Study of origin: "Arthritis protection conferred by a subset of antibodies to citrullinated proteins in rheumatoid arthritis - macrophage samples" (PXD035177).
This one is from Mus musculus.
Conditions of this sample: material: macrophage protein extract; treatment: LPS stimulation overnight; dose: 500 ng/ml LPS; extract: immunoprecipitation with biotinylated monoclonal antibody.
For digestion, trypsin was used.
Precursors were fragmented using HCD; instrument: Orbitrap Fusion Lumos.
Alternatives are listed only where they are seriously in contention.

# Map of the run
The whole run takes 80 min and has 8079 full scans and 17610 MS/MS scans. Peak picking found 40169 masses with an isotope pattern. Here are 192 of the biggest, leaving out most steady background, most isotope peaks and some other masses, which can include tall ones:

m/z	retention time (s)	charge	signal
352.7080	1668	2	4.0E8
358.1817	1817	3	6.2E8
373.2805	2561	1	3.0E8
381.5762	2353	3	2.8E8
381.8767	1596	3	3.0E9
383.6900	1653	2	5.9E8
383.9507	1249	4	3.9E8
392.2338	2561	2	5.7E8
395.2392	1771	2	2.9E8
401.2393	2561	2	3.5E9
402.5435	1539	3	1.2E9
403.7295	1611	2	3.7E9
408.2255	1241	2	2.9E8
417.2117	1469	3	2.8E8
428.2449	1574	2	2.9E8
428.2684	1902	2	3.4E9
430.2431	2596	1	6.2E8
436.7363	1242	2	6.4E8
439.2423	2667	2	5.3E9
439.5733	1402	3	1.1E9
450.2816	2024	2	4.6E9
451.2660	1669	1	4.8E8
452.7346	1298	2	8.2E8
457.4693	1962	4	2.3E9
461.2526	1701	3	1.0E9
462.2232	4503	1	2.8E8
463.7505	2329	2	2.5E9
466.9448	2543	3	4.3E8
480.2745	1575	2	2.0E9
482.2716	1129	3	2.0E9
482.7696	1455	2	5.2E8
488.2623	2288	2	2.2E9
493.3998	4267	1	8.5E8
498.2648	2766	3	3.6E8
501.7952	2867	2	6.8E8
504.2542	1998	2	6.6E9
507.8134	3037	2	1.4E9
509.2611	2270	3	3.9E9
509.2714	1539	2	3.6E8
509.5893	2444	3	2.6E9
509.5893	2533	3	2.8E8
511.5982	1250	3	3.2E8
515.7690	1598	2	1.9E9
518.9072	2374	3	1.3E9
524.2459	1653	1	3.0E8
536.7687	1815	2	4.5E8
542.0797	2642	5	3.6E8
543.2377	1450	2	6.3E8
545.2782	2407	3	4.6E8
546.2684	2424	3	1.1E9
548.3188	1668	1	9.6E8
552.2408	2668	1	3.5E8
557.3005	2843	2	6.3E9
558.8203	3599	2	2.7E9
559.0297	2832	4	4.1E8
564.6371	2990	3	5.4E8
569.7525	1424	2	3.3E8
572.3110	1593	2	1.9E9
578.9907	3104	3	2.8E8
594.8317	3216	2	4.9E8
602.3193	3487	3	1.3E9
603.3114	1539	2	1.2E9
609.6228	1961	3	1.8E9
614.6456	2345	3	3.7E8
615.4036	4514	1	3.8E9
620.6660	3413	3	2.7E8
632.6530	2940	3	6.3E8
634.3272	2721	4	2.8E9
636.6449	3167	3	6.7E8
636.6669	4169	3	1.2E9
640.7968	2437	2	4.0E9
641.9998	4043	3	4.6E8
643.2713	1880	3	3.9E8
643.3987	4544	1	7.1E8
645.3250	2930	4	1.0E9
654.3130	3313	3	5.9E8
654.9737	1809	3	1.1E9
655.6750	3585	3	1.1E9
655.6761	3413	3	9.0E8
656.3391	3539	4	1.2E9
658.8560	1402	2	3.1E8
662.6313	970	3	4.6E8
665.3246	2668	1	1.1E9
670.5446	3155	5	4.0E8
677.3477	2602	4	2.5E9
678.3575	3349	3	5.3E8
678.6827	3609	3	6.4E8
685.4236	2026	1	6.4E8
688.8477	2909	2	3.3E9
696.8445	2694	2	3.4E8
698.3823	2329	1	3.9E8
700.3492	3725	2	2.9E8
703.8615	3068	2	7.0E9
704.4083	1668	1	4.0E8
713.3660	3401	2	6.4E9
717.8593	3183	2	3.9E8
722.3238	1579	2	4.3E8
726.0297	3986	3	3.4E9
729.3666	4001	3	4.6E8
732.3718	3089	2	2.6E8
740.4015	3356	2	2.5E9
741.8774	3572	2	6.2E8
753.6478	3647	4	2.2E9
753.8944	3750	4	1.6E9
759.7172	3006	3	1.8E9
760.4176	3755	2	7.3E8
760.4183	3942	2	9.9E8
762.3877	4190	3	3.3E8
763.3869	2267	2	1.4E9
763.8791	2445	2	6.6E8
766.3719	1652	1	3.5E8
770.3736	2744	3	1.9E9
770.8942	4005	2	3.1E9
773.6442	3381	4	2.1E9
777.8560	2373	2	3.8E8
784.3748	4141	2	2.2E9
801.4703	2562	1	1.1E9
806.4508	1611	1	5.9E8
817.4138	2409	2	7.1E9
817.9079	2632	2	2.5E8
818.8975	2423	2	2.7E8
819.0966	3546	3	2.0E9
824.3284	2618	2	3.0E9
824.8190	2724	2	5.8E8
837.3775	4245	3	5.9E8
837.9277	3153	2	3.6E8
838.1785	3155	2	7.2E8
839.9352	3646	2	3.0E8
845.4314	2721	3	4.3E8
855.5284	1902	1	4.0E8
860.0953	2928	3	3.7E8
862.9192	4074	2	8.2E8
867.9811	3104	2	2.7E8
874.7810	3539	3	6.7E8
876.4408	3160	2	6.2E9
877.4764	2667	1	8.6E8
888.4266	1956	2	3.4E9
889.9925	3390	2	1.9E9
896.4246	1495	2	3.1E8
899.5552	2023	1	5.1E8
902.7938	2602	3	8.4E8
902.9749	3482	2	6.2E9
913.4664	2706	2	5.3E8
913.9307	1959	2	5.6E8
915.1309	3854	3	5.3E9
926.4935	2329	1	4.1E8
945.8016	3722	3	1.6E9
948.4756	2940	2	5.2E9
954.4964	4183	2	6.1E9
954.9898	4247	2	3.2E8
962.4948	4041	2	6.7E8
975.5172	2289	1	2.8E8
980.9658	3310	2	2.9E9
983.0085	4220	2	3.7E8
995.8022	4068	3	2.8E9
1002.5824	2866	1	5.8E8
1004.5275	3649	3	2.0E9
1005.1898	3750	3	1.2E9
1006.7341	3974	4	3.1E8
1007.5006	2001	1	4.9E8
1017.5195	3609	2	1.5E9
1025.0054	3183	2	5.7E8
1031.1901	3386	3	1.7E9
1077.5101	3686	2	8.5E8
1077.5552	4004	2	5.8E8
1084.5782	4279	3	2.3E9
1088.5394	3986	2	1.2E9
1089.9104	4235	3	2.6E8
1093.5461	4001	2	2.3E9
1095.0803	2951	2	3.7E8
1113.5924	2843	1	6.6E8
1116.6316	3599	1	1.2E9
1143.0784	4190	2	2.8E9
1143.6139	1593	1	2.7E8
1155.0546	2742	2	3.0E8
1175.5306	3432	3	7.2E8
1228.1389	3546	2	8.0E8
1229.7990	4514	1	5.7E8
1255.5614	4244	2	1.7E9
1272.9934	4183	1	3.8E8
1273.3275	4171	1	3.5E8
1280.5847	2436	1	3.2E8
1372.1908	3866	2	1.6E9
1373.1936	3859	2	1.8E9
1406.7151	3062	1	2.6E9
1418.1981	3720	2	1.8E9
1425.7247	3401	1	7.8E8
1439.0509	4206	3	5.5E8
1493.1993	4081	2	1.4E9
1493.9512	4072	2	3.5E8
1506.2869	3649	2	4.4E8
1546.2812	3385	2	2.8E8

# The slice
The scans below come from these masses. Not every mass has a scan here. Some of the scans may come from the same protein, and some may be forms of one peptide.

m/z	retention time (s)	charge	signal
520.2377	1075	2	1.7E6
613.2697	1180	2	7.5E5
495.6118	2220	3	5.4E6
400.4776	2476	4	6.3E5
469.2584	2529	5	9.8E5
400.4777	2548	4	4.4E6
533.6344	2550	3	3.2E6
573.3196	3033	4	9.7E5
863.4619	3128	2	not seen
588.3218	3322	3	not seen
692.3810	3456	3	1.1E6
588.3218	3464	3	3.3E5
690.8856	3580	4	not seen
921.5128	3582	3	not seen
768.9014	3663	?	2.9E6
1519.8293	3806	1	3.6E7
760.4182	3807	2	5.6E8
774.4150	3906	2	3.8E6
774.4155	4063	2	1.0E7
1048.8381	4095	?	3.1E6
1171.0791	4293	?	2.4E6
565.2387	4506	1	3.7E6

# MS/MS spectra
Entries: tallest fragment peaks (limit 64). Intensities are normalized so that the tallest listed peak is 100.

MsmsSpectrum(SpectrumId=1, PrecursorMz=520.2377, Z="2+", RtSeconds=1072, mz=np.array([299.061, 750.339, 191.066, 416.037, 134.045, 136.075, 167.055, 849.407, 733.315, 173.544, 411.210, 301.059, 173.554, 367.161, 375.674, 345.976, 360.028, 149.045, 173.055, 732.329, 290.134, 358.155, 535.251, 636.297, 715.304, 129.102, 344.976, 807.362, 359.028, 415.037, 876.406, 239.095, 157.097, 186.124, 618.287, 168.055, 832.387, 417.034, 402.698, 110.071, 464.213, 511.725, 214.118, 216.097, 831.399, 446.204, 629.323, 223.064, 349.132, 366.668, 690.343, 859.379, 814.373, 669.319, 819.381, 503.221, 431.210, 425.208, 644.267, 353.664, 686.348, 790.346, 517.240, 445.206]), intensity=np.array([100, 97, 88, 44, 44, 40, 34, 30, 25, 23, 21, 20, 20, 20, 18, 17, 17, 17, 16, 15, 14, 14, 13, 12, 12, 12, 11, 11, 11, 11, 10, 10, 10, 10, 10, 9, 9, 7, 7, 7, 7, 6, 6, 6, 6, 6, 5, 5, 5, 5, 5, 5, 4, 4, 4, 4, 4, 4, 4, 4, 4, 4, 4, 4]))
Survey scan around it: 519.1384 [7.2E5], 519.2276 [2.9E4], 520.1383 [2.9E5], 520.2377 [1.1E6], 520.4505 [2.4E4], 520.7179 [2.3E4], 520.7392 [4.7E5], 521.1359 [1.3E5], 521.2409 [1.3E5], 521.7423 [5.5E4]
Top candidate: YGKDATNVGD [99%]
From: Alpha-enolase (Eno1, P17182) (or a close relative)
Fragment matches:
m/z 134.045: y1
m/z 191.066: y2
m/z 290.134: y3
m/z 819.381: y8
m/z 876.406: y9
m/z 464.213: b4
m/z 535.251: b5
m/z 636.297: b6
m/z 750.339: b7
m/z 375.674: b7++
m/z 849.407: b8
m/z 425.208: b8++
m/z 173.055: y2-H2O
m/z 859.379: y9-NH3
m/z 446.204: b4-H2O
m/z 517.240: b5-H2O
m/z 618.287: b6-H2O
m/z 732.329: b7-H2O
m/z 733.315: b7-NH3
m/z 366.668: b7-H2O++
m/z 367.161: b7-NH3++
m/z 831.399: b8-H2O
m/z 832.387: b8-NH3
m/z 445.206: b9-NH3++
m/z 511.725: precursor-NH3++
m/z 129.102: int(VG-CO)
m/z 157.097: int(VG)
m/z 186.124: int(GK)
m/z 214.118: int(NV)
m/z 216.097: int(TN)
m/z 136.075: immonium Y

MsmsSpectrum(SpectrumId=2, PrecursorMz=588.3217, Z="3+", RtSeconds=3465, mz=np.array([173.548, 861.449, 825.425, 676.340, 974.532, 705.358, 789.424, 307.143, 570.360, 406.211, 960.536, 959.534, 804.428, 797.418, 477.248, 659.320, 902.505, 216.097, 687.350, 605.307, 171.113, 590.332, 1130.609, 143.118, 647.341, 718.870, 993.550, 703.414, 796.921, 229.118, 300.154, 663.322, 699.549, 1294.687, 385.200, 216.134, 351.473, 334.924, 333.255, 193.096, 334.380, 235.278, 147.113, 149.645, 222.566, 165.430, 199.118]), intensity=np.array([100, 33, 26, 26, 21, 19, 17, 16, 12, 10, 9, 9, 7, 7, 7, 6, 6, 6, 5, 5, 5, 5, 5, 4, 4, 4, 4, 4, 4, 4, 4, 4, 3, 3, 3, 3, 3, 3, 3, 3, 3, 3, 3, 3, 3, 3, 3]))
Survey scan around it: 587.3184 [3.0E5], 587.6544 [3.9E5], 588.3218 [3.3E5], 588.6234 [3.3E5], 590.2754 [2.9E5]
Top candidate: SKFGANAILGVS[+27.9949]LAVC[+57.0215]K [90%]
From: Alpha-enolase (Eno1, P17182) (or a close relative)
Fragment matches:
m/z 147.113: y1
m/z 307.143: y2
m/z 406.211: y3
m/z 477.248: y4
m/z 590.332: y5
m/z 705.358: y6
m/z 804.428: y7
m/z 861.449: y8
m/z 974.532: y9
m/z 216.134: b2
m/z 605.307: b6
m/z 676.340: b7
m/z 789.424: b8
m/z 902.505: b9
m/z 959.534: b10
m/z 687.350: y6-H2O
m/z 659.320: b7-NH3
m/z 143.118: int(LG-CO)
m/z 171.113: int(LG)
m/z 229.118: int(S[+27.9949]L)
m/z 300.154: int(S[+27.9949]LA)
m/z 960.536: b10 13C

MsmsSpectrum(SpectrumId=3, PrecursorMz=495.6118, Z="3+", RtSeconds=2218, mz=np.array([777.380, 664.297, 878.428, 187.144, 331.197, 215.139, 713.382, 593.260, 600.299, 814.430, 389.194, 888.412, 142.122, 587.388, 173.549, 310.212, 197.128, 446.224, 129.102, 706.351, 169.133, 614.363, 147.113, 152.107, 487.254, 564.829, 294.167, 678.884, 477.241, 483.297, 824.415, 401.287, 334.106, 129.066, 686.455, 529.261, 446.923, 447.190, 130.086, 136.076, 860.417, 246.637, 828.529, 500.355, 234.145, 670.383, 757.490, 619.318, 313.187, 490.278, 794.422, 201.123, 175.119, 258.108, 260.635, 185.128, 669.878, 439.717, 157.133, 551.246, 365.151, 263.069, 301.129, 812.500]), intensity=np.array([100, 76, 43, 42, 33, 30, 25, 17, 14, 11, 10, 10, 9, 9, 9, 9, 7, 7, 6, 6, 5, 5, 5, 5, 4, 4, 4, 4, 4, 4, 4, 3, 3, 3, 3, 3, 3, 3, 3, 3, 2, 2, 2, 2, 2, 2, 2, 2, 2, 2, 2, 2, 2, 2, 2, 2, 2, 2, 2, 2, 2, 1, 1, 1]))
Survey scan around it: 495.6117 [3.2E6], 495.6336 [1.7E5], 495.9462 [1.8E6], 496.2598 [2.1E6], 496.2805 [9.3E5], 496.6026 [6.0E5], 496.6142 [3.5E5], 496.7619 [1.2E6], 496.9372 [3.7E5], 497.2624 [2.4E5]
Top candidate: GAEVYHNLKNVIK [90%]
From: Alpha-enolase (Eno1, P17182)
Fragment matches:
m/z 147.113: y1
m/z 828.529: y7
m/z 483.297: y8++
m/z 564.829: y9++
m/z 614.363: y10++
m/z 678.884: y11++
m/z 129.066: b2
m/z 258.108: b3
m/z 129.102: y1-H2O
m/z 130.086: y1-NH3
m/z 669.878: y11-H2O++
m/z 136.076: immonium Y
m/z 670.383: y11-H2O++ 13C

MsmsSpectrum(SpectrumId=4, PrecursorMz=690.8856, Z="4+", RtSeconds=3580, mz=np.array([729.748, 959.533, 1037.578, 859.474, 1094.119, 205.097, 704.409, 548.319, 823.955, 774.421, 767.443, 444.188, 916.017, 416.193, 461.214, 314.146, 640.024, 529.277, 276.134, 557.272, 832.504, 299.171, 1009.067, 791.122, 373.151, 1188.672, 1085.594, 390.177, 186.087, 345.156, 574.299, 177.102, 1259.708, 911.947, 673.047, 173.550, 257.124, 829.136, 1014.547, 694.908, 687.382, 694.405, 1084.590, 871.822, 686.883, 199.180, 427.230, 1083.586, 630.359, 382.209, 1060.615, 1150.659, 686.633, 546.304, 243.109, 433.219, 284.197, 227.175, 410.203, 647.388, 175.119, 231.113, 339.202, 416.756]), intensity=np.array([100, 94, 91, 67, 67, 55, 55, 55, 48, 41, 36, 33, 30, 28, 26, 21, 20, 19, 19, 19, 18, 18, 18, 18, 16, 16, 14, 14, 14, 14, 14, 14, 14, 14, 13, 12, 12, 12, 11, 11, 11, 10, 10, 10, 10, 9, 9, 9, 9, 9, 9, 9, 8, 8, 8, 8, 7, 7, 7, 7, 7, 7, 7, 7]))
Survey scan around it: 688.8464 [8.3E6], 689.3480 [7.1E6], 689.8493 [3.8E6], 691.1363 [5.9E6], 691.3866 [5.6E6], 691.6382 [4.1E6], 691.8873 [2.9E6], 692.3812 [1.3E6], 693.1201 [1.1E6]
Top candidate: FGANAILGVSLAVC[+57.0215]KAGAVEKGVPLYR [99%]
From: Alpha-enolase (Eno1, P17182)
Fragment matches:
m/z 175.119: y1
m/z 548.319: y4
m/z 647.388: y5
m/z 704.409: y6
m/z 832.504: y7
m/z 416.756: y7++
m/z 1060.615: y9
m/z 1188.672: y11
m/z 1259.708: y12
m/z 630.359: y12++
m/z 694.405: y13++
m/z 774.421: y14++
m/z 823.955: y15++
m/z 859.474: y16++
m/z 916.017: y17++
m/z 959.533: y18++
m/z 640.024: y18+++
m/z 1009.067: y19++
m/z 673.047: y19+++
m/z 1037.578: y20++
m/z 1094.119: y21++
m/z 729.748: y21+++
m/z 1150.659: y22++
m/z 767.443: y22+++
m/z 791.122: y23+++
m/z 829.136: y24+++
m/z 871.822: y26+++
m/z 205.097: b2
m/z 276.134: b3
m/z 390.177: b4
m/z 461.214: b5
m/z 574.299: b6
m/z 687.382: b7
m/z 373.151: b4-NH3
m/z 444.188: b5-NH3
m/z 557.272: b6-NH3
m/z 177.102: a2
m/z 433.219: a5
m/z 546.304: a6
m/z 686.633: precursor-NH3++++
m/z 186.087: int(AN)
m/z 199.180: int(IL-CO)
m/z 227.175: int(IL)
m/z 243.109: int(GAN)
m/z 257.124: int(ANA)
m/z 284.197: int(ILG)
m/z 299.171: int(NAI)
m/z 314.146: int(GANA)
m/z 686.883: precursor-NH3++++ 13C
m/z 694.908: y13++ 13C

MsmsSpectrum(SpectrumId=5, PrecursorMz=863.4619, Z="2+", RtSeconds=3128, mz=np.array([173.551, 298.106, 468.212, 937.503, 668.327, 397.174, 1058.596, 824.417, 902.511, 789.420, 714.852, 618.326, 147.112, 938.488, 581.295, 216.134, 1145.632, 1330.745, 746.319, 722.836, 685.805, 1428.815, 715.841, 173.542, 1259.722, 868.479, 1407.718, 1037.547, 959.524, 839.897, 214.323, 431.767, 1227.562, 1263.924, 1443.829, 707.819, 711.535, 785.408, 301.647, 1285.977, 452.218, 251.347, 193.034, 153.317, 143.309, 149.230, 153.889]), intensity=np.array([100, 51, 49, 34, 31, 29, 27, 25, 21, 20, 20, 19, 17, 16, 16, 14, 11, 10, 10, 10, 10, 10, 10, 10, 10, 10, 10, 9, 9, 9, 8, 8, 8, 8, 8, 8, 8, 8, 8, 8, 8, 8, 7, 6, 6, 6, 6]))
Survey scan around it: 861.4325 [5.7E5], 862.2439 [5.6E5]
Compared with scan 2, this peptide measures about 37.03 Da lighter. Shared peaks include that scan's b2, b8, b9, b10 and y1. Shifted by that mass: scan 2's y6 to 668.327, y8 to 824.417, y9 to 937.503.
Top candidate: SKFGANAILGVSLAVC[+47.9847]K [90%]
From: Alpha-enolase (Eno1, P17182) (or a close relative)
Fragment matches:
m/z 147.112: y1
m/z 298.106: y2
m/z 397.174: y3
m/z 468.212: y4
m/z 581.295: y5
m/z 668.327: y6
m/z 824.417: y8
m/z 937.503: y9
m/z 216.134: b2
m/z 789.420: b8
m/z 902.511: b9
m/z 959.524: b10
m/z 1058.596: b11
m/z 1145.632: b12
m/z 1428.815: b15

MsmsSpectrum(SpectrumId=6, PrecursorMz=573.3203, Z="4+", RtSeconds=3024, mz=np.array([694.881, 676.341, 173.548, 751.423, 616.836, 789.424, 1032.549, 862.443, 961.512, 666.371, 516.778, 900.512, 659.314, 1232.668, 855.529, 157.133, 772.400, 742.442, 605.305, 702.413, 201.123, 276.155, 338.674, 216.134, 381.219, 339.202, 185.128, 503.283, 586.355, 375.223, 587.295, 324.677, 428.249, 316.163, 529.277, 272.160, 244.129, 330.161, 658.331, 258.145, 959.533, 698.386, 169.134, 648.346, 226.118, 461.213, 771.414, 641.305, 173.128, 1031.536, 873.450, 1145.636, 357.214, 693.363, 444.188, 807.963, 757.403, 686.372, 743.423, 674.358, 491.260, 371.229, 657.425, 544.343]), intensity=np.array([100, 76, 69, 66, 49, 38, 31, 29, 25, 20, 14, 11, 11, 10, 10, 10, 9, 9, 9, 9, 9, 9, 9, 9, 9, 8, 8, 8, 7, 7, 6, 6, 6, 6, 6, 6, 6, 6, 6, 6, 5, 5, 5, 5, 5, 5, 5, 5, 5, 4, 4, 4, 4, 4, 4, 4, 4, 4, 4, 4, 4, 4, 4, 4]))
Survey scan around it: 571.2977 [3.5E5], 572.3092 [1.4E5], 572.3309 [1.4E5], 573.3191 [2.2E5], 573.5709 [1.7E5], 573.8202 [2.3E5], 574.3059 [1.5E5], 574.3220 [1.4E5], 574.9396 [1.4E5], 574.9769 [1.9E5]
Relative to scan 2, this peptide measures about 527.31 Da heavier. The peaks in common include that scan's b2, b6, b7, b8 and b10. Shifted by that mass: that scan's y6 to 1232.668 (y12 here).
Top candidate: SKFGANAILGVSLAVC[+57.0215]KAGAVEK [99%]
From: Alpha-enolase (Eno1, P17182)
Fragment matches:
m/z 276.155: y2
m/z 375.223: y3
m/z 503.283: y5
m/z 702.413: y7
m/z 862.443: y8
m/z 961.512: y9
m/z 1032.549: y10
m/z 516.778: y10++
m/z 1232.668: y12
m/z 616.836: y12++
m/z 666.371: y13++
m/z 694.881: y14++
m/z 751.423: y15++
m/z 807.963: y16++
m/z 900.512: y18++
m/z 216.134: b2
m/z 491.260: b5
m/z 605.305: b6
m/z 676.341: b7
m/z 338.674: b7++
m/z 789.424: b8
m/z 959.533: b10
m/z 1145.636: b12
m/z 258.145: y2-H2O
m/z 357.214: y3-H2O
m/z 428.249: y4-H2O
m/z 686.372: y14-NH3++
m/z 587.295: b6-H2O
m/z 658.331: b7-H2O
m/z 659.314: b7-NH3
m/z 330.161: b7-NH3++
m/z 771.414: b8-H2O
m/z 772.400: b8-NH3
m/z 648.346: a7
m/z 157.133: int(AI-CO)
m/z 173.128: int(SL-CO)
m/z 185.128: int(AI)
m/z 201.123: int(SL)
m/z 226.118: int(GVS-H2O)
m/z 244.129: int(GVS)
m/z 272.160: int(SLA)
m/z 371.229: int(VSLA)

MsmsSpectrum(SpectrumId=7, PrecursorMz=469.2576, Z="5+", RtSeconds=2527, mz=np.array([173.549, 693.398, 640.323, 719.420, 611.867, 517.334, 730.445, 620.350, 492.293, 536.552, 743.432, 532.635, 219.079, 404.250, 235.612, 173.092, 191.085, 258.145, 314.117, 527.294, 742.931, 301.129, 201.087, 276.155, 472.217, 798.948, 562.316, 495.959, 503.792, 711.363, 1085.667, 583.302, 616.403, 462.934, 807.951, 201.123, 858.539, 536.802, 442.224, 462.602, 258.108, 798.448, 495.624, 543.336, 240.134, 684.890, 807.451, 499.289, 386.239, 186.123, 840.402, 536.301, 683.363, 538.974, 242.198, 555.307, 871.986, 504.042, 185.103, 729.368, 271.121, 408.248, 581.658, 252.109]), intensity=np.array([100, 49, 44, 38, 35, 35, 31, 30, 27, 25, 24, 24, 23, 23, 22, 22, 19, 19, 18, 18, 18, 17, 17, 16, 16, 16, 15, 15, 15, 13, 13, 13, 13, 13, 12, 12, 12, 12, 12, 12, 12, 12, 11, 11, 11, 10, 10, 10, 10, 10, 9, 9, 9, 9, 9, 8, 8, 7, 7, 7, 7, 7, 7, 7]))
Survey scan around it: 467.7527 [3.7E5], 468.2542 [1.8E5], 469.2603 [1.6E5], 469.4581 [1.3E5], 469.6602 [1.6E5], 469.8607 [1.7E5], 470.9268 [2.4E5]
Top candidate: EAMRIGAEVYHNLKNVIKEK [99%]
From: Alpha-enolase (Eno1, P17182)
Fragment matches:
m/z 276.155: y2
m/z 404.250: y3
m/z 517.334: y4
m/z 616.403: y5
m/z 730.445: y6
m/z 858.539: y7
m/z 1085.667: y9
m/z 543.336: y9++
m/z 611.867: y10++
m/z 408.248: y10+++
m/z 693.398: y11++
m/z 462.602: y11+++
m/z 742.931: y12++
m/z 495.624: y12+++
m/z 807.451: y13++
m/z 562.316: y14+++
m/z 201.087: b2
m/z 729.368: b7
m/z 258.145: y2-H2O
m/z 386.239: y3-H2O
m/z 684.890: y11-NH3++
m/z 798.448: y13-H2O++
m/z 798.948: y13-NH3++
m/z 314.117: b3-H2O
m/z 235.612: b4-H2O++
m/z 583.302: b5-H2O
m/z 640.323: b6-H2O
m/z 711.363: b7-H2O
m/z 840.402: b8-H2O
m/z 173.092: a2
m/z 252.109: int(HN)
m/z 258.108: int(GAE)
m/z 301.129: int(YH)
m/z 462.934: y11+++ 13C
m/z 495.959: y12+++ 13C
m/z 743.432: y12++ 13C
m/z 807.951: y13++ 13C

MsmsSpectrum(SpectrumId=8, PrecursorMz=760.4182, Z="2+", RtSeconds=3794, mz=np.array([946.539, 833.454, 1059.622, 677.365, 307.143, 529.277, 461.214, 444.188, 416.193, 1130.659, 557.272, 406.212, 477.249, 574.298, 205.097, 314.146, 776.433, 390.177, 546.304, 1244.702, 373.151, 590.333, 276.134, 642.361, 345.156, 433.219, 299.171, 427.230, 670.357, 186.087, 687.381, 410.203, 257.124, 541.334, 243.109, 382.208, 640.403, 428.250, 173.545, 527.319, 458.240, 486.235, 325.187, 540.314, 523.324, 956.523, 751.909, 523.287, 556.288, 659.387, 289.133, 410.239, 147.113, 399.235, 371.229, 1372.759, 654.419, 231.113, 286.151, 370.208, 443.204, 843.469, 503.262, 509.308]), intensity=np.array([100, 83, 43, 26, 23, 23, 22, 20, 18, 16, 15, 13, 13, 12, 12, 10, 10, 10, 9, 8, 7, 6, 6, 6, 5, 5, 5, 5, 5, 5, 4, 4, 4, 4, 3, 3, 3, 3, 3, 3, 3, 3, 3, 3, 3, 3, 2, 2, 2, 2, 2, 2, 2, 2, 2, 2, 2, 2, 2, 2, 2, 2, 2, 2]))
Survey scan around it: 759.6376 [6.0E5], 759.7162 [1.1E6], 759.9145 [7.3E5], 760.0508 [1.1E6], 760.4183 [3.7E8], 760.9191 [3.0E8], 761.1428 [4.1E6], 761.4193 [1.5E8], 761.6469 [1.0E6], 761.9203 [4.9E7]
Against scan 4, this peptide measures about 1240.69 Da lighter. The peaks in common include that scan's b2, b3, b4, b5, b6 and b7.
Top candidate: FGANAILGVSLAVC[+57.0215]K [99%]
From: Alpha-enolase (Eno1, P17182) (or a close relative)
Fragment matches:
m/z 147.113: y1
m/z 307.143: y2
m/z 406.212: y3
m/z 477.249: y4
m/z 590.333: y5
m/z 677.365: y6
m/z 776.433: y7
m/z 833.454: y8
m/z 946.539: y9
m/z 1059.622: y10
m/z 1130.659: y11
m/z 1244.702: y12
m/z 1372.759: y14
m/z 205.097: b2
m/z 276.134: b3
m/z 390.177: b4
m/z 461.214: b5
m/z 574.298: b6
m/z 687.381: b7
m/z 843.469: b9
m/z 289.133: y2-H2O
m/z 373.151: b4-NH3
m/z 443.204: b5-H2O
m/z 444.188: b5-NH3
m/z 556.288: b6-H2O
m/z 557.272: b6-NH3
m/z 670.357: b7-NH3
m/z 433.219: a5
m/z 546.304: a6
m/z 659.387: a7
m/z 751.909: precursor-NH3++
m/z 186.087: int(AN)
m/z 243.109: int(GAN)
m/z 257.124: int(ANA)
m/z 299.171: int(NAI)
m/z 314.146: int(GANA)
m/z 370.208: int(ANAI)
m/z 371.229: int(VSLA)

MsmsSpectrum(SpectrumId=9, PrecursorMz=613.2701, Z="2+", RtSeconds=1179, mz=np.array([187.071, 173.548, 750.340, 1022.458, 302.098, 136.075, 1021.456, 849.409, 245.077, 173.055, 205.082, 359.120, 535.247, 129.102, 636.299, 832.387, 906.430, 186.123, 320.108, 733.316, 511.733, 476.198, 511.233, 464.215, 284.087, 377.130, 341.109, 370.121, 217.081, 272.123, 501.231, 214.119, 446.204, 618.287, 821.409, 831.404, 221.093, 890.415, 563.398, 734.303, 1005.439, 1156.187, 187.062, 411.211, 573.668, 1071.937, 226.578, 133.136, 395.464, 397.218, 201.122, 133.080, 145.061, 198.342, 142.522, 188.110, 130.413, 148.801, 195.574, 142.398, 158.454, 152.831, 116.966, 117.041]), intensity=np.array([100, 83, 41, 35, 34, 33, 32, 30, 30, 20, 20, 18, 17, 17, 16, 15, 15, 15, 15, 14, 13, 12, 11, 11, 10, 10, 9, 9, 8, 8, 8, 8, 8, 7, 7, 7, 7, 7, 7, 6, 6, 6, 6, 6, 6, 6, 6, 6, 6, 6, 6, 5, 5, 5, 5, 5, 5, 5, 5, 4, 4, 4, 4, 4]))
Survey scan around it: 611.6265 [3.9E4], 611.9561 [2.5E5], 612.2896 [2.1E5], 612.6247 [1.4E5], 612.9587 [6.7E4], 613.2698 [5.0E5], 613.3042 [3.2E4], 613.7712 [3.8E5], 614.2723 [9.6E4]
Against scan 1, this peptide measures about 186.06 Da heavier. Shared peaks include that scan's b4, b5, b6, b7 and b8. Shifted by that mass: scan 1's y1 to 320.108 (y3 here), y2 to 377.130 (y4 here), y3 to 476.198 (y5 here), y8 to 1005.439 (y10 here).
Top candidate: YGKDATNVGDEG [99%]
From: Alpha-enolase (Eno1, P17182) (or a close relative)
Fragment matches:
m/z 205.082: y2
m/z 320.108: y3
m/z 377.130: y4
m/z 476.198: y5
m/z 1005.439: y10
m/z 221.093: b2
m/z 464.215: b4
m/z 535.247: b5
m/z 636.299: b6
m/z 750.340: b7
m/z 849.409: b8
m/z 906.430: b9
m/z 1021.456: b10
m/z 511.233: b10++
m/z 187.071: y2-H2O
m/z 302.098: y3-H2O
m/z 359.120: y4-H2O
m/z 446.204: b4-H2O
m/z 618.287: b6-H2O
m/z 733.316: b7-NH3
m/z 831.404: b8-H2O
m/z 832.387: b8-NH3
m/z 821.409: a8
m/z 145.061: int(GD-CO)
m/z 173.055: int(GD)
m/z 186.123: int(GK)
m/z 214.119: int(NV)
m/z 217.081: int(DE-CO)
m/z 245.077: int(DE)
m/z 272.123: int(VGD)
m/z 136.075: immonium Y
m/z 511.733: b10++ 13C
m/z 1022.458: b10 13C

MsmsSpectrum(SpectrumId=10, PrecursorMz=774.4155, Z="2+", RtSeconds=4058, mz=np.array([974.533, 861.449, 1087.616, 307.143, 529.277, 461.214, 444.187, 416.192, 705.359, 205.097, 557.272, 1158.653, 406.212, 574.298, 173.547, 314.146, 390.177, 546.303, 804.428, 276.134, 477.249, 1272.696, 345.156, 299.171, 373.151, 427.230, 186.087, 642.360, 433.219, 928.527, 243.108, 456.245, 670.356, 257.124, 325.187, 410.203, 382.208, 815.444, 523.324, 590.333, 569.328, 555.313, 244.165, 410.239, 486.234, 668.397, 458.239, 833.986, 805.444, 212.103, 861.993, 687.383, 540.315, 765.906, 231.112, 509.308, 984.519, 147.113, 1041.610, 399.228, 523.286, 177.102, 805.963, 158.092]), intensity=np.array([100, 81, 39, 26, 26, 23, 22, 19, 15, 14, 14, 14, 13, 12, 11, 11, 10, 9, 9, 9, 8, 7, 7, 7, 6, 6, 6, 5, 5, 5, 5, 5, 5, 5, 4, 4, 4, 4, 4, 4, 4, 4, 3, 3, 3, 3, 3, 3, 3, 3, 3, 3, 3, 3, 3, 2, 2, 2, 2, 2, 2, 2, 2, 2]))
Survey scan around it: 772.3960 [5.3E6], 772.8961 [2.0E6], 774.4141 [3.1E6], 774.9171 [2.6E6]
Compared with scan 8, the neutral mass is about 27.99 Da heavier. The peaks in common include that scan's b5, b6, b7, y1, y2, y3, y4 and y5. Shifted by that mass: that scan's y6 to 705.359, y7 to 804.428, y8 to 861.449, y9 to 974.533, y10 to 1087.616.
Top candidate: FGANAILGVS[+27.9949]LAVC[+57.0215]K [90%]
From: Alpha-enolase (Eno1, P17182) (or a close relative)
Fragment matches:
m/z 147.113: y1
m/z 307.143: y2
m/z 406.212: y3
m/z 477.249: y4
m/z 590.333: y5
m/z 705.359: y6
m/z 804.428: y7
m/z 861.449: y8
m/z 974.533: y9
m/z 1087.616: y10
m/z 1158.653: y11
m/z 1272.696: y12
m/z 205.097: b2
m/z 276.134: b3
m/z 390.177: b4
m/z 461.214: b5
m/z 574.298: b6
m/z 687.383: b7
m/z 373.151: b4-NH3
m/z 444.187: b5-NH3
m/z 557.272: b6-NH3
m/z 670.356: b7-NH3
m/z 177.102: a2
m/z 433.219: a5
m/z 546.303: a6
m/z 765.906: precursor-NH3++
m/z 158.092: int(AN-CO)
m/z 186.087: int(AN)
m/z 243.108: int(GAN)
m/z 257.124: int(ANA)
m/z 299.171: int(NAI)
m/z 314.146: int(GANA)

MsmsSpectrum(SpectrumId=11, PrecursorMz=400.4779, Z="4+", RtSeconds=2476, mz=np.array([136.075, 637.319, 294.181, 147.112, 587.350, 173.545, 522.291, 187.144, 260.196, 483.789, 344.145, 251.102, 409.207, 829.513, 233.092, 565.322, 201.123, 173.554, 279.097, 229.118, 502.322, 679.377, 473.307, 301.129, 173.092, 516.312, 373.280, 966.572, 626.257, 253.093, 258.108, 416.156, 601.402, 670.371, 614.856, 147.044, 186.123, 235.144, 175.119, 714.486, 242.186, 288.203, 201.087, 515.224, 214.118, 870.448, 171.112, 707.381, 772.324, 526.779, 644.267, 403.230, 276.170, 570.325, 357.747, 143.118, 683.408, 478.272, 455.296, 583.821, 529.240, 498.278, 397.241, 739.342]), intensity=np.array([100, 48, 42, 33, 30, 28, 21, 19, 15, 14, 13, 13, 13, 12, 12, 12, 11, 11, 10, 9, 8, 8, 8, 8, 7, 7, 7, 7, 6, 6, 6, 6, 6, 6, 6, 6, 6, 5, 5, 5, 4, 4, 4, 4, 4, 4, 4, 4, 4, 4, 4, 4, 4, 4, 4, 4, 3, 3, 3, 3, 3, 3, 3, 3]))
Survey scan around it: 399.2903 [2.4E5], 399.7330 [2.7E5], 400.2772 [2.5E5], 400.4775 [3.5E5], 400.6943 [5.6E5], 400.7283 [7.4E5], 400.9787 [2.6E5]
Top candidate: IGAEVYHN[+0.9840]LKNVIK [99%]
From: Alpha-enolase (Eno1, P17182)
Fragment matches:
m/z 147.112: y1
m/z 260.196: y2
m/z 473.307: y4
m/z 601.402: y5
m/z 714.486: y6
m/z 357.747: y6++
m/z 829.513: y7
m/z 966.572: y8
m/z 483.789: y8++
m/z 565.322: y9++
m/z 614.856: y10++
m/z 679.377: y11++
m/z 171.112: b2
m/z 242.186: y2-H2O
m/z 455.296: y4-H2O
m/z 670.371: y11-H2O++
m/z 143.118: a2
m/z 258.108: int(GAE)
m/z 416.156: int(YHN[+0.9840])
m/z 515.224: int(VYHN[+0.9840])
m/z 529.240: int(EVYH)
m/z 136.075: immonium Y

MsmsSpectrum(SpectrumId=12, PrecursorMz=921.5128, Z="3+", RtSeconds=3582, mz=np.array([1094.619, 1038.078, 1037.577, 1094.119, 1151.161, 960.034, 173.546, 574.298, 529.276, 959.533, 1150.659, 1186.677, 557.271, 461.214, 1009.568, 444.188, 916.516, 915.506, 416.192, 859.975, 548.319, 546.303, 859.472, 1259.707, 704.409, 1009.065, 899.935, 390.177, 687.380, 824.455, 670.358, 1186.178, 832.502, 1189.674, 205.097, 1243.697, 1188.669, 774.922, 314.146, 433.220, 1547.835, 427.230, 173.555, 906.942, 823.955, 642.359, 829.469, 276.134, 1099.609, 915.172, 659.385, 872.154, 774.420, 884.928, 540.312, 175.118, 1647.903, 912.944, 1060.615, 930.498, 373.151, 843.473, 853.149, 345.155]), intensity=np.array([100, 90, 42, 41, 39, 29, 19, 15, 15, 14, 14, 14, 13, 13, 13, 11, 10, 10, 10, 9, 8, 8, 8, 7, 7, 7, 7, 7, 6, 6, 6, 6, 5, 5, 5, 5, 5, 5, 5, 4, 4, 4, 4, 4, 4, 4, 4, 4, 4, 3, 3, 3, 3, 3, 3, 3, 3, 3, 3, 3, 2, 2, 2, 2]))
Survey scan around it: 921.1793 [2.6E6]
Top candidate: FGANAILGVSLAVC[+57.0215]KAGAVEKGVPLYR as its M+2 isotope [99%]
From: Alpha-enolase (Eno1, P17182)
Fragment matches:
m/z 175.118: y1
m/z 548.319: y4
m/z 704.409: y6
m/z 832.502: y7
m/z 1060.615: y9
m/z 1188.669: y11
m/z 1259.707: y12
m/z 1547.835: y14
m/z 774.420: y14++
m/z 823.955: y15++
m/z 859.472: y16++
m/z 959.533: y18++
m/z 1009.065: y19++
m/z 1037.577: y20++
m/z 1094.119: y21++
m/z 1150.659: y22++
m/z 1186.178: y23++
m/z 205.097: b2
m/z 276.134: b3
m/z 390.177: b4
m/z 461.214: b5
m/z 574.298: b6
m/z 687.380: b7
m/z 843.473: b9
m/z 930.498: b10
m/z 373.151: b4-NH3
m/z 444.188: b5-NH3
m/z 557.271: b6-NH3
m/z 670.358: b7-NH3
m/z 433.220: a5
m/z 546.303: a6
m/z 659.385: a7
m/z 915.172: precursor-NH3+++
m/z 314.146: int(GANA)
m/z 774.922: y14++ 13C
m/z 824.455: y15++ 13C
m/z 859.975: y16++ 13C
m/z 915.506: precursor-NH3+++ 13C
m/z 960.034: y18++ 13C
m/z 1009.568: y19++ 13C
m/z 1038.078: y20++ 13C
m/z 1094.619: y21++ 13C
m/z 1151.161: y22++ 13C
m/z 1186.677: y23++ 13C
m/z 1189.674: y11 13C

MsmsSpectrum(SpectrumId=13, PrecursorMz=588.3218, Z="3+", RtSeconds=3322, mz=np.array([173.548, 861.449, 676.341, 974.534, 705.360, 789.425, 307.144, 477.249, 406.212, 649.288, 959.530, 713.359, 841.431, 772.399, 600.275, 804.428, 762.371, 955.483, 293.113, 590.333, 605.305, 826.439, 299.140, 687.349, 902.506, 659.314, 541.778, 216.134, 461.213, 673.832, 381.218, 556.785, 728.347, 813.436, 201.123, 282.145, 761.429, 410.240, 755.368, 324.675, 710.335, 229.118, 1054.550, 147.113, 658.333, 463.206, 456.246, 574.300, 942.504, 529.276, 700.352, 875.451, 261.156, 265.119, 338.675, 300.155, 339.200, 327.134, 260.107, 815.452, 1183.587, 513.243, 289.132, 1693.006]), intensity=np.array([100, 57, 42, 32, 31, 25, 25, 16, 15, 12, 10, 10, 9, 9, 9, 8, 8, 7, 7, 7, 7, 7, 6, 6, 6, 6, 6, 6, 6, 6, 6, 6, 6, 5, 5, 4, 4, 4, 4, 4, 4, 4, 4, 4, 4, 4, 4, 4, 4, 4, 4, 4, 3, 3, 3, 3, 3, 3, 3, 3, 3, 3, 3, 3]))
The same precursor as scan 2, but 2 min earlier. Recurring here: that scan's y2, y3, y4, y5, y6, y7, y8 and y9.
Top candidate: SKFGANAILGVS[+27.9949]LAVC[+57.0215]K [90%]
From: Alpha-enolase (Eno1, P17182) (or a close relative)
Fragment matches:
m/z 147.113: y1
m/z 307.144: y2
m/z 406.212: y3
m/z 477.249: y4
m/z 590.333: y5
m/z 705.360: y6
m/z 804.428: y7
m/z 861.449: y8
m/z 974.534: y9
m/z 216.134: b2
m/z 605.305: b6
m/z 676.341: b7
m/z 338.675: b7++
m/z 789.425: b8
m/z 902.506: b9
m/z 959.530: b10
m/z 289.132: y2-H2O
m/z 687.349: y6-H2O
m/z 658.333: b7-H2O
m/z 659.314: b7-NH3
m/z 772.399: b8-NH3
m/z 942.504: b10-NH3
m/z 761.429: a8
m/z 201.123: int(S[+27.9949]L-CO)
m/z 229.118: int(S[+27.9949]L)
m/z 260.107: int(VC[+57.0215])
m/z 282.145: int(S[+27.9949]LA-H2O)
m/z 300.155: int(S[+27.9949]LA)

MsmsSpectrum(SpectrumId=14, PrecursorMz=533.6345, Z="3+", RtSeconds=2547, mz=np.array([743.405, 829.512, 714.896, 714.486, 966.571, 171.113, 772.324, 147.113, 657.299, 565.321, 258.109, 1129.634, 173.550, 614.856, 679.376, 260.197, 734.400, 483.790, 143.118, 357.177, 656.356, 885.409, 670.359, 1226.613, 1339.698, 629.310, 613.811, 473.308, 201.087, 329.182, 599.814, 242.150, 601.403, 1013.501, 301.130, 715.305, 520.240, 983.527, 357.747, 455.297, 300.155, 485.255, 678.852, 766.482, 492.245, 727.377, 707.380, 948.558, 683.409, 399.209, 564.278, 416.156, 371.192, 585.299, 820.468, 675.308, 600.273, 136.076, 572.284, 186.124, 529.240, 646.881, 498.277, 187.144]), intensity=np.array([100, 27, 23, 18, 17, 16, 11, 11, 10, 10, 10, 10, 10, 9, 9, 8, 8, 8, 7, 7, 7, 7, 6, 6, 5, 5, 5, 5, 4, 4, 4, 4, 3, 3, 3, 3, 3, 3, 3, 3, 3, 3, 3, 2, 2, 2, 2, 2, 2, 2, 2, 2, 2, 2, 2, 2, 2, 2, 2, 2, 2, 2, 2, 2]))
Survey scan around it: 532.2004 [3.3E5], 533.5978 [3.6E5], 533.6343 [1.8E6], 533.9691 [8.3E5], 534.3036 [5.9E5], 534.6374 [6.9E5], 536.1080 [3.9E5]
The same neutral mass as scan 11, at another charge. Shared peaks include that scan's y6, y6++, y7, y8, y8++, y9++, y10++ and y11++.
Top candidate: IGAEVYHN[+0.9840]LKNVIK [99%]
From: Alpha-enolase (Eno1, P17182)
Fragment matches:
m/z 147.113: y1
m/z 260.197: y2
m/z 473.308: y4
m/z 601.403: y5
m/z 714.486: y6
m/z 357.747: y6++
m/z 829.512: y7
m/z 966.571: y8
m/z 483.790: y8++
m/z 1129.634: y9
m/z 565.321: y9++
m/z 614.856: y10++
m/z 679.376: y11++
m/z 714.896: y12++
m/z 743.405: y13++
m/z 171.113: b2
m/z 242.150: b3
m/z 371.192: b4
m/z 885.409: b8
m/z 1339.698: b12
m/z 670.359: b12++
m/z 455.297: y4-H2O
m/z 734.400: y13-H2O++
m/z 143.118: a2
m/z 201.087: int(AE)
m/z 258.109: int(GAE)
m/z 300.155: int(AEV)
m/z 301.130: int(YH)
m/z 357.177: int(GAEV)
m/z 416.156: int(YHN[+0.9840])
m/z 529.240: int(EVYH)
m/z 136.076: immonium Y

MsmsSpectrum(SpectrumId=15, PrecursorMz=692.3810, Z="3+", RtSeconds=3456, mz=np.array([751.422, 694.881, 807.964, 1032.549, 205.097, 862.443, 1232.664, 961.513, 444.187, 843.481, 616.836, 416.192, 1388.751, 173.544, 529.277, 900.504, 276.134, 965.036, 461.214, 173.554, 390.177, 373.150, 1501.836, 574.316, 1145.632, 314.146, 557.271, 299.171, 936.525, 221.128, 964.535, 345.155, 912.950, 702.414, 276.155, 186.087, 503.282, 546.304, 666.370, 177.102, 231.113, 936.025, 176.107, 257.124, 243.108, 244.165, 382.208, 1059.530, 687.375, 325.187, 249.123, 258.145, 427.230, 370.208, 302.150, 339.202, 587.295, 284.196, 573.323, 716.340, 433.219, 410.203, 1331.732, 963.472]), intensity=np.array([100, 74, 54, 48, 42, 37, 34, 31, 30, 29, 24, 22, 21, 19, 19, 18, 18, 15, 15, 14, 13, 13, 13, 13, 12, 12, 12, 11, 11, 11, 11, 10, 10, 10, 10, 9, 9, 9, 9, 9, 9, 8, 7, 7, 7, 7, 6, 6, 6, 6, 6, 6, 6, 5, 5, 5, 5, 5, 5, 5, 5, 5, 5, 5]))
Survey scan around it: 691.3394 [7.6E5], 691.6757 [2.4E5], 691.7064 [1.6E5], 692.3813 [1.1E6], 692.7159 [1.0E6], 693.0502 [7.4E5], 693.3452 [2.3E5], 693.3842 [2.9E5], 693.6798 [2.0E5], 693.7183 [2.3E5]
Compared with scan 6, this peptide measures about 215.13 Da lighter. The peaks in common include that scan's y8, y9, y10, y12, y12++, y13++, y14++ and y16++. Shifted by that mass: that scan's b5 to 276.134 (b3 here), b6 to 390.177 (b4 here), b7 to 461.214 (b5 here).
Top candidate: FGANAILGVSLAVC[+57.0215]KAGAVEK [99%]
From: Alpha-enolase (Eno1, P17182)
Fragment matches:
m/z 276.155: y2
m/z 503.282: y5
m/z 574.316: y6
m/z 702.414: y7
m/z 862.443: y8
m/z 961.513: y9
m/z 1032.549: y10
m/z 1145.632: y11
m/z 573.323: y11++
m/z 1232.664: y12
m/z 616.836: y12++
m/z 1331.732: y13
m/z 666.370: y13++
m/z 1388.751: y14
m/z 694.881: y14++
m/z 807.964: y16++
m/z 936.025: y19++
m/z 964.535: y20++
m/z 205.097: b2
m/z 276.134: b3
m/z 390.177: b4
m/z 461.214: b5
m/z 687.375: b7
m/z 258.145: y2-H2O
m/z 373.150: b4-NH3
m/z 444.187: b5-NH3
m/z 557.271: b6-NH3
m/z 177.102: a2
m/z 433.219: a5
m/z 186.087: int(AN)
m/z 243.108: int(GAN)
m/z 257.124: int(ANA)
m/z 284.196: int(ILG)
m/z 299.171: int(NAI)
m/z 314.146: int(GANA)
m/z 370.208: int(ANAI)
m/z 936.525: y19++ 13C
m/z 965.036: y20++ 13C

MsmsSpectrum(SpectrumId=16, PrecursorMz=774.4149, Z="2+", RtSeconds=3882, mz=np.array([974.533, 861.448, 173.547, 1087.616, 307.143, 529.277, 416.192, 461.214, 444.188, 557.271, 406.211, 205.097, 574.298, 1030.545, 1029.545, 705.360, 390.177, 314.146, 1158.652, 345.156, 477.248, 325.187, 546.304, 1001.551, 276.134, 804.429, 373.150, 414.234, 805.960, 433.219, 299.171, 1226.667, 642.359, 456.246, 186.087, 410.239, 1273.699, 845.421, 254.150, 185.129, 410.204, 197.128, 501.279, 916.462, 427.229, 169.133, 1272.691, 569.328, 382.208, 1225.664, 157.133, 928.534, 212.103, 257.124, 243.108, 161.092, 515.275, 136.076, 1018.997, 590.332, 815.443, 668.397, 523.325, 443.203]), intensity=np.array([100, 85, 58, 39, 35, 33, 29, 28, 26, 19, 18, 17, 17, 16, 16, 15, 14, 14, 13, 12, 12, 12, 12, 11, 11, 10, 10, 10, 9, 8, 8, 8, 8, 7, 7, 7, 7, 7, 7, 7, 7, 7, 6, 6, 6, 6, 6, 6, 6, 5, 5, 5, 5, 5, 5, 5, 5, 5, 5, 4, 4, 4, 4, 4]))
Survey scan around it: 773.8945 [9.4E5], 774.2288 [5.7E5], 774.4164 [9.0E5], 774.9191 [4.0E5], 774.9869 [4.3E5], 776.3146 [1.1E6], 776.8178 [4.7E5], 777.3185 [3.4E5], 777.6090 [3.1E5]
Same precursor as scan 10, but 3 min earlier. The peaks in common include that scan's y5, y6, y7, y8, y9, y10, y11 and y12.
Top candidate: FGANAILGVS[+27.9949]LAVC[+57.0215]K [90%]
From: Alpha-enolase (Eno1, P17182) (or a close relative)
Fragment matches:
m/z 307.143: y2
m/z 406.211: y3
m/z 477.248: y4
m/z 590.332: y5
m/z 705.360: y6
m/z 804.429: y7
m/z 861.448: y8
m/z 974.533: y9
m/z 1087.616: y10
m/z 1158.652: y11
m/z 1272.691: y12
m/z 205.097: b2
m/z 276.134: b3
m/z 390.177: b4
m/z 461.214: b5
m/z 574.298: b6
m/z 373.150: b4-NH3
m/z 443.203: b5-H2O
m/z 444.188: b5-NH3
m/z 557.271: b6-NH3
m/z 433.219: a5
m/z 546.304: a6
m/z 157.133: int(AI-CO)
m/z 185.129: int(AI)
m/z 186.087: int(AN)
m/z 243.108: int(GAN)
m/z 257.124: int(ANA)
m/z 299.171: int(NAI)
m/z 314.146: int(GANA)
m/z 1273.699: y12 13C

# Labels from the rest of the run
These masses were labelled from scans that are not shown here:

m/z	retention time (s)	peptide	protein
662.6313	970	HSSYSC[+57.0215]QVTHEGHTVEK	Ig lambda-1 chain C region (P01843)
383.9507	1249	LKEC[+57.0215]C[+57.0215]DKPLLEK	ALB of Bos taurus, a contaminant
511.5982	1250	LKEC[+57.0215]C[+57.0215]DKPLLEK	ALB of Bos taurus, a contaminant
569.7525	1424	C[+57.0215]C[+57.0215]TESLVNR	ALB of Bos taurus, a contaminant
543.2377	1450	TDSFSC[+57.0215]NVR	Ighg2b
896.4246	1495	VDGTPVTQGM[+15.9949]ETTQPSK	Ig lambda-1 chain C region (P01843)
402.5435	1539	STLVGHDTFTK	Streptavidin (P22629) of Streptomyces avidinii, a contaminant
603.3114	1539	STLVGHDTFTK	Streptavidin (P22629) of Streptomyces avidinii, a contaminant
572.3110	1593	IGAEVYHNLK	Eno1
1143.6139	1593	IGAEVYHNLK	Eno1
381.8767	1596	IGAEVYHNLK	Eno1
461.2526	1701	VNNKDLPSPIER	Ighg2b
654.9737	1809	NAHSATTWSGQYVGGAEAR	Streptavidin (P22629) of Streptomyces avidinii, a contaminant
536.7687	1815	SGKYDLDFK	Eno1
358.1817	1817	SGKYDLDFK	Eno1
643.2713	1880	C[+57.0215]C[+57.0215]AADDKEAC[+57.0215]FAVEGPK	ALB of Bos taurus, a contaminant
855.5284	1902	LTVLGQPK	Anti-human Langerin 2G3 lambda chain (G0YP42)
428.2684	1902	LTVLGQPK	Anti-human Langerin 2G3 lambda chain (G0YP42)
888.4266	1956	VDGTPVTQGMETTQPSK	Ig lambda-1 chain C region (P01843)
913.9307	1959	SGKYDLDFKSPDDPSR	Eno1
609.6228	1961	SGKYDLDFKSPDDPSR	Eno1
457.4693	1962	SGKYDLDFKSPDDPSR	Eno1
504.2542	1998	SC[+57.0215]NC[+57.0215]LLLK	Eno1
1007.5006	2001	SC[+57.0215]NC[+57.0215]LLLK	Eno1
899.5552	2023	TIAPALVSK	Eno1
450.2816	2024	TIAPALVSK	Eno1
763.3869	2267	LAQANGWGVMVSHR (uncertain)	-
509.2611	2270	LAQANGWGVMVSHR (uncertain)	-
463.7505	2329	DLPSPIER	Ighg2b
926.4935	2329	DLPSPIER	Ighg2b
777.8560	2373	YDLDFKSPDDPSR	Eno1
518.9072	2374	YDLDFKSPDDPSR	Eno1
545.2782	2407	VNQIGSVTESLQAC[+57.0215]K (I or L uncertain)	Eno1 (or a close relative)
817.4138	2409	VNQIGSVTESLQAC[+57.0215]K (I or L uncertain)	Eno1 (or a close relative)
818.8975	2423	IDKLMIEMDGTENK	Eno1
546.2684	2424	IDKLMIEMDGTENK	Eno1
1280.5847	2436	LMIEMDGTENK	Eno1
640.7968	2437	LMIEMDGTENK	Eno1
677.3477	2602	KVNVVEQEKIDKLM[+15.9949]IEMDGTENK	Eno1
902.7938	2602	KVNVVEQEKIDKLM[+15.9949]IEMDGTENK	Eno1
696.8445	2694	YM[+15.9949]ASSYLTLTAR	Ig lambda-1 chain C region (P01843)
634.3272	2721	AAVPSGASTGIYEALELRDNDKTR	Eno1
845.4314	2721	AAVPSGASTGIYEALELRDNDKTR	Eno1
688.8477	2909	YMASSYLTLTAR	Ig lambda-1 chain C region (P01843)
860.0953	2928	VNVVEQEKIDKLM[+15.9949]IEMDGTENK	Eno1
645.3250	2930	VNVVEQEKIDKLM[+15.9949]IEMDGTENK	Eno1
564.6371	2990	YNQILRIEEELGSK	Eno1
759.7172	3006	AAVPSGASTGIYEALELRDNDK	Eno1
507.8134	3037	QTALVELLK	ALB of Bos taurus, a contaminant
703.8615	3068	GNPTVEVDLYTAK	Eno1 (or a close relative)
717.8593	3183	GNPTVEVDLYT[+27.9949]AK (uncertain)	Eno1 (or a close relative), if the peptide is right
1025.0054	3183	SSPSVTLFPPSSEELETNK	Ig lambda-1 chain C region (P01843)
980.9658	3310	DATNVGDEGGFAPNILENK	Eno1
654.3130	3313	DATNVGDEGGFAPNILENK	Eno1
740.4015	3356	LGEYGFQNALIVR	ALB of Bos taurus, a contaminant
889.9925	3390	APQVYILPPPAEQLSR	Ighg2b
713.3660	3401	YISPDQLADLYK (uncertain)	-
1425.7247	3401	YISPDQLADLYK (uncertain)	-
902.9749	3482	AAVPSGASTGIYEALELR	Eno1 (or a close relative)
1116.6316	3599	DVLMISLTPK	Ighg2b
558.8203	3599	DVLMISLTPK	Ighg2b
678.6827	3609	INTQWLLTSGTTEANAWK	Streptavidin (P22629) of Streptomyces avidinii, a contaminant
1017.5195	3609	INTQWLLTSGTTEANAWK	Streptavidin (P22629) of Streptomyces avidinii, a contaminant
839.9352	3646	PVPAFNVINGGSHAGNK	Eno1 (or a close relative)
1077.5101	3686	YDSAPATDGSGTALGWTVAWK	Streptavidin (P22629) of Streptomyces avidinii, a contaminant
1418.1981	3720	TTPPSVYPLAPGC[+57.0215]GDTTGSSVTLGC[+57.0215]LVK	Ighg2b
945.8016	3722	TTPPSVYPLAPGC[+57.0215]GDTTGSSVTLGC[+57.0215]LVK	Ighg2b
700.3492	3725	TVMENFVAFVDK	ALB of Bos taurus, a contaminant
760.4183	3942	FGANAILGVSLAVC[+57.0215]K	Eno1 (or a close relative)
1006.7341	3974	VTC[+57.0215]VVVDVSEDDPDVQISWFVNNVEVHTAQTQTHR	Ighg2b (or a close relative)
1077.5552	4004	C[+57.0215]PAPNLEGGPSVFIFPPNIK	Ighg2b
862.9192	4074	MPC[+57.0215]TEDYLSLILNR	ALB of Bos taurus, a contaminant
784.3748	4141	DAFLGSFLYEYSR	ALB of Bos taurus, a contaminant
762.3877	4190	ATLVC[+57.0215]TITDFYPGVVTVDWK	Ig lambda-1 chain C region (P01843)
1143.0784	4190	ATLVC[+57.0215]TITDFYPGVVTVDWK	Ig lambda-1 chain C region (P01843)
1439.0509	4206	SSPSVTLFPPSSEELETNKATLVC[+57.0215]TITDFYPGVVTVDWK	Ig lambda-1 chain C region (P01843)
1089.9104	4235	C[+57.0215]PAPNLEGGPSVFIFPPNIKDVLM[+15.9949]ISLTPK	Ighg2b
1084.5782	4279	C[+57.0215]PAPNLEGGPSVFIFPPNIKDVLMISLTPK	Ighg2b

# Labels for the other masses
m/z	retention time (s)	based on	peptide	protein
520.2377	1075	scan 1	YGKDATNVGD	Eno1 (or a close relative)
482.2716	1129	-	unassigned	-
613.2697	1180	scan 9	YGKDATNVGDEG	Eno1 (or a close relative)
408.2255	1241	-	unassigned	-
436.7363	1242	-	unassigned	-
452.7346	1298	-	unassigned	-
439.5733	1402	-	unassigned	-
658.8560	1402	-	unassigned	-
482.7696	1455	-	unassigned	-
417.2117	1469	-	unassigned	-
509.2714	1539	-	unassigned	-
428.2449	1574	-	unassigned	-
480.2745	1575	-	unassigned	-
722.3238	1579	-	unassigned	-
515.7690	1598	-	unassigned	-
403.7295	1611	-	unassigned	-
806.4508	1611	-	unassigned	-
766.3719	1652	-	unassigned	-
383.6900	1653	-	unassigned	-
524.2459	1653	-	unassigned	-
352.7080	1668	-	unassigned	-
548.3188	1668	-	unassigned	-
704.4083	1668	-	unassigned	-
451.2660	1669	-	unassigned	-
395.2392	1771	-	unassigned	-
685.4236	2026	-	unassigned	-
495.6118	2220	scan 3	GAEVYHNLKNVIK	Eno1
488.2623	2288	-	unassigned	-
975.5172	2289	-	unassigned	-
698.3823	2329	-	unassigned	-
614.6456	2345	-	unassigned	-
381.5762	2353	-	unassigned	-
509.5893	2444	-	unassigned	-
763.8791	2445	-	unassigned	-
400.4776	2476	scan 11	IGAEVYHN[+0.9840]LKNVIK	Eno1
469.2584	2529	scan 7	EAMRIGAEVYHNLKNVIKEK	Eno1
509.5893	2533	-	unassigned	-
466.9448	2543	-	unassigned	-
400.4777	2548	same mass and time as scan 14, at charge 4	IGAEVYHN[+0.9840]LKNVIK	Eno1
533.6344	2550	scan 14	IGAEVYHN[+0.9840]LKNVIK	Eno1
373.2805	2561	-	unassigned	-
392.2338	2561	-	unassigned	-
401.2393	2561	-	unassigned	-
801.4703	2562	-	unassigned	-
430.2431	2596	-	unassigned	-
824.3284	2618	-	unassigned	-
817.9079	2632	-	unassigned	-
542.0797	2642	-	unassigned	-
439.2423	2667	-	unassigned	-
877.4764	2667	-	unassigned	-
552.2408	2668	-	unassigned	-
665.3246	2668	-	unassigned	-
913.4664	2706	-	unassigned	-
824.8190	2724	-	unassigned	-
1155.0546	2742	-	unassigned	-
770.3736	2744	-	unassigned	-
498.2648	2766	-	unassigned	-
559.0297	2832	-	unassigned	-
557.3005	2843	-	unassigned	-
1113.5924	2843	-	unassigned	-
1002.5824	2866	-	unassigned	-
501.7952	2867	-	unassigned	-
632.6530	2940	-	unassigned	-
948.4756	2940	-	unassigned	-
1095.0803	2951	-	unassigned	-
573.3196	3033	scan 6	SKFGANAILGVSLAVC[+57.0215]KAGAVEK	Eno1
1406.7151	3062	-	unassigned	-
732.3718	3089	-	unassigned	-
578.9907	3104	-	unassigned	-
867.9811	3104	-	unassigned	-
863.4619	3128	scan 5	SKFGANAILGVSLAVC[+47.9847]K	Eno1 (or a close relative)
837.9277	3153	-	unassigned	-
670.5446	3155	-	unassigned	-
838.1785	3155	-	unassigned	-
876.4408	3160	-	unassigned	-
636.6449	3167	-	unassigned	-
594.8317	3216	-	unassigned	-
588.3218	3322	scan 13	SKFGANAILGVS[+27.9949]LAVC[+57.0215]K	Eno1 (or a close relative)
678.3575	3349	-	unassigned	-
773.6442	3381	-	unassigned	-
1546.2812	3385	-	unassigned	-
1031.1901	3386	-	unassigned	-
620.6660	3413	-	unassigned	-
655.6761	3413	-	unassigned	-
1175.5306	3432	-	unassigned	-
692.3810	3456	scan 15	FGANAILGVSLAVC[+57.0215]KAGAVEK	Eno1
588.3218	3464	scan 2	SKFGANAILGVS[+27.9949]LAVC[+57.0215]K	Eno1 (or a close relative)
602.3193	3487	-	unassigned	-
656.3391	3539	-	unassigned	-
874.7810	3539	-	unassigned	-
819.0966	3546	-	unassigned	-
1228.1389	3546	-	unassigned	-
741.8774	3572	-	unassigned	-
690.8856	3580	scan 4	FGANAILGVSLAVC[+57.0215]KAGAVEKGVPLYR	Eno1
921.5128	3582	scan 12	FGANAILGVSLAVC[+57.0215]KAGAVEKGVPLYR as its M+2 isotope	Eno1
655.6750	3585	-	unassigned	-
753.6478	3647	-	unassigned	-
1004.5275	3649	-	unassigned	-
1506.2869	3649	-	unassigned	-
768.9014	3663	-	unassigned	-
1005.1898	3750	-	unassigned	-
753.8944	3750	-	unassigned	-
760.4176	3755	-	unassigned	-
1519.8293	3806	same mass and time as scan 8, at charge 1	FGANAILGVSLAVC[+57.0215]K	Eno1 (or a close relative)
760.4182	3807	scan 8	FGANAILGVSLAVC[+57.0215]K	Eno1 (or a close relative)
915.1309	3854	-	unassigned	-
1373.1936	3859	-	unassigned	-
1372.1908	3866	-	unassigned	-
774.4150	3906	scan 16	FGANAILGVS[+27.9949]LAVC[+57.0215]K	Eno1 (or a close relative)
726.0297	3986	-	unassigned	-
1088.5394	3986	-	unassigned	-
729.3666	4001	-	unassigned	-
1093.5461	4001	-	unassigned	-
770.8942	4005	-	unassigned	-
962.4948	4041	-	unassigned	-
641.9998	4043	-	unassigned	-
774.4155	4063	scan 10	FGANAILGVS[+27.9949]LAVC[+57.0215]K	Eno1 (or a close relative)
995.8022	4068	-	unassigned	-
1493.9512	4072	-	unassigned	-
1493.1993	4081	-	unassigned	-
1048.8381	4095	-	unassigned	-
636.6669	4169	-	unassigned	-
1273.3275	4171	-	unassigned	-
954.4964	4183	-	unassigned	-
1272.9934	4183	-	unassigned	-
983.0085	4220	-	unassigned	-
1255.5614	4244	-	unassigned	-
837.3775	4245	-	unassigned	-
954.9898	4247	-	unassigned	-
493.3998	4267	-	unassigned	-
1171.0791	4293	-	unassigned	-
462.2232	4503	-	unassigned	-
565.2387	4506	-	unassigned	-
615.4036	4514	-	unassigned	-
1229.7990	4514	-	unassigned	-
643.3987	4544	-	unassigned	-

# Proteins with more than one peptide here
- Scans 1, 2, 3, 4, 5, 6, 7, 8, 9, 10, 11, 12, 13, 14, 15 and 16: 10 peptides of Alpha-enolase (Eno1, P17182). These scans cover residues 104-132 and 180-211 of its 434 residues. 4 of the peptides could also come from a close relative.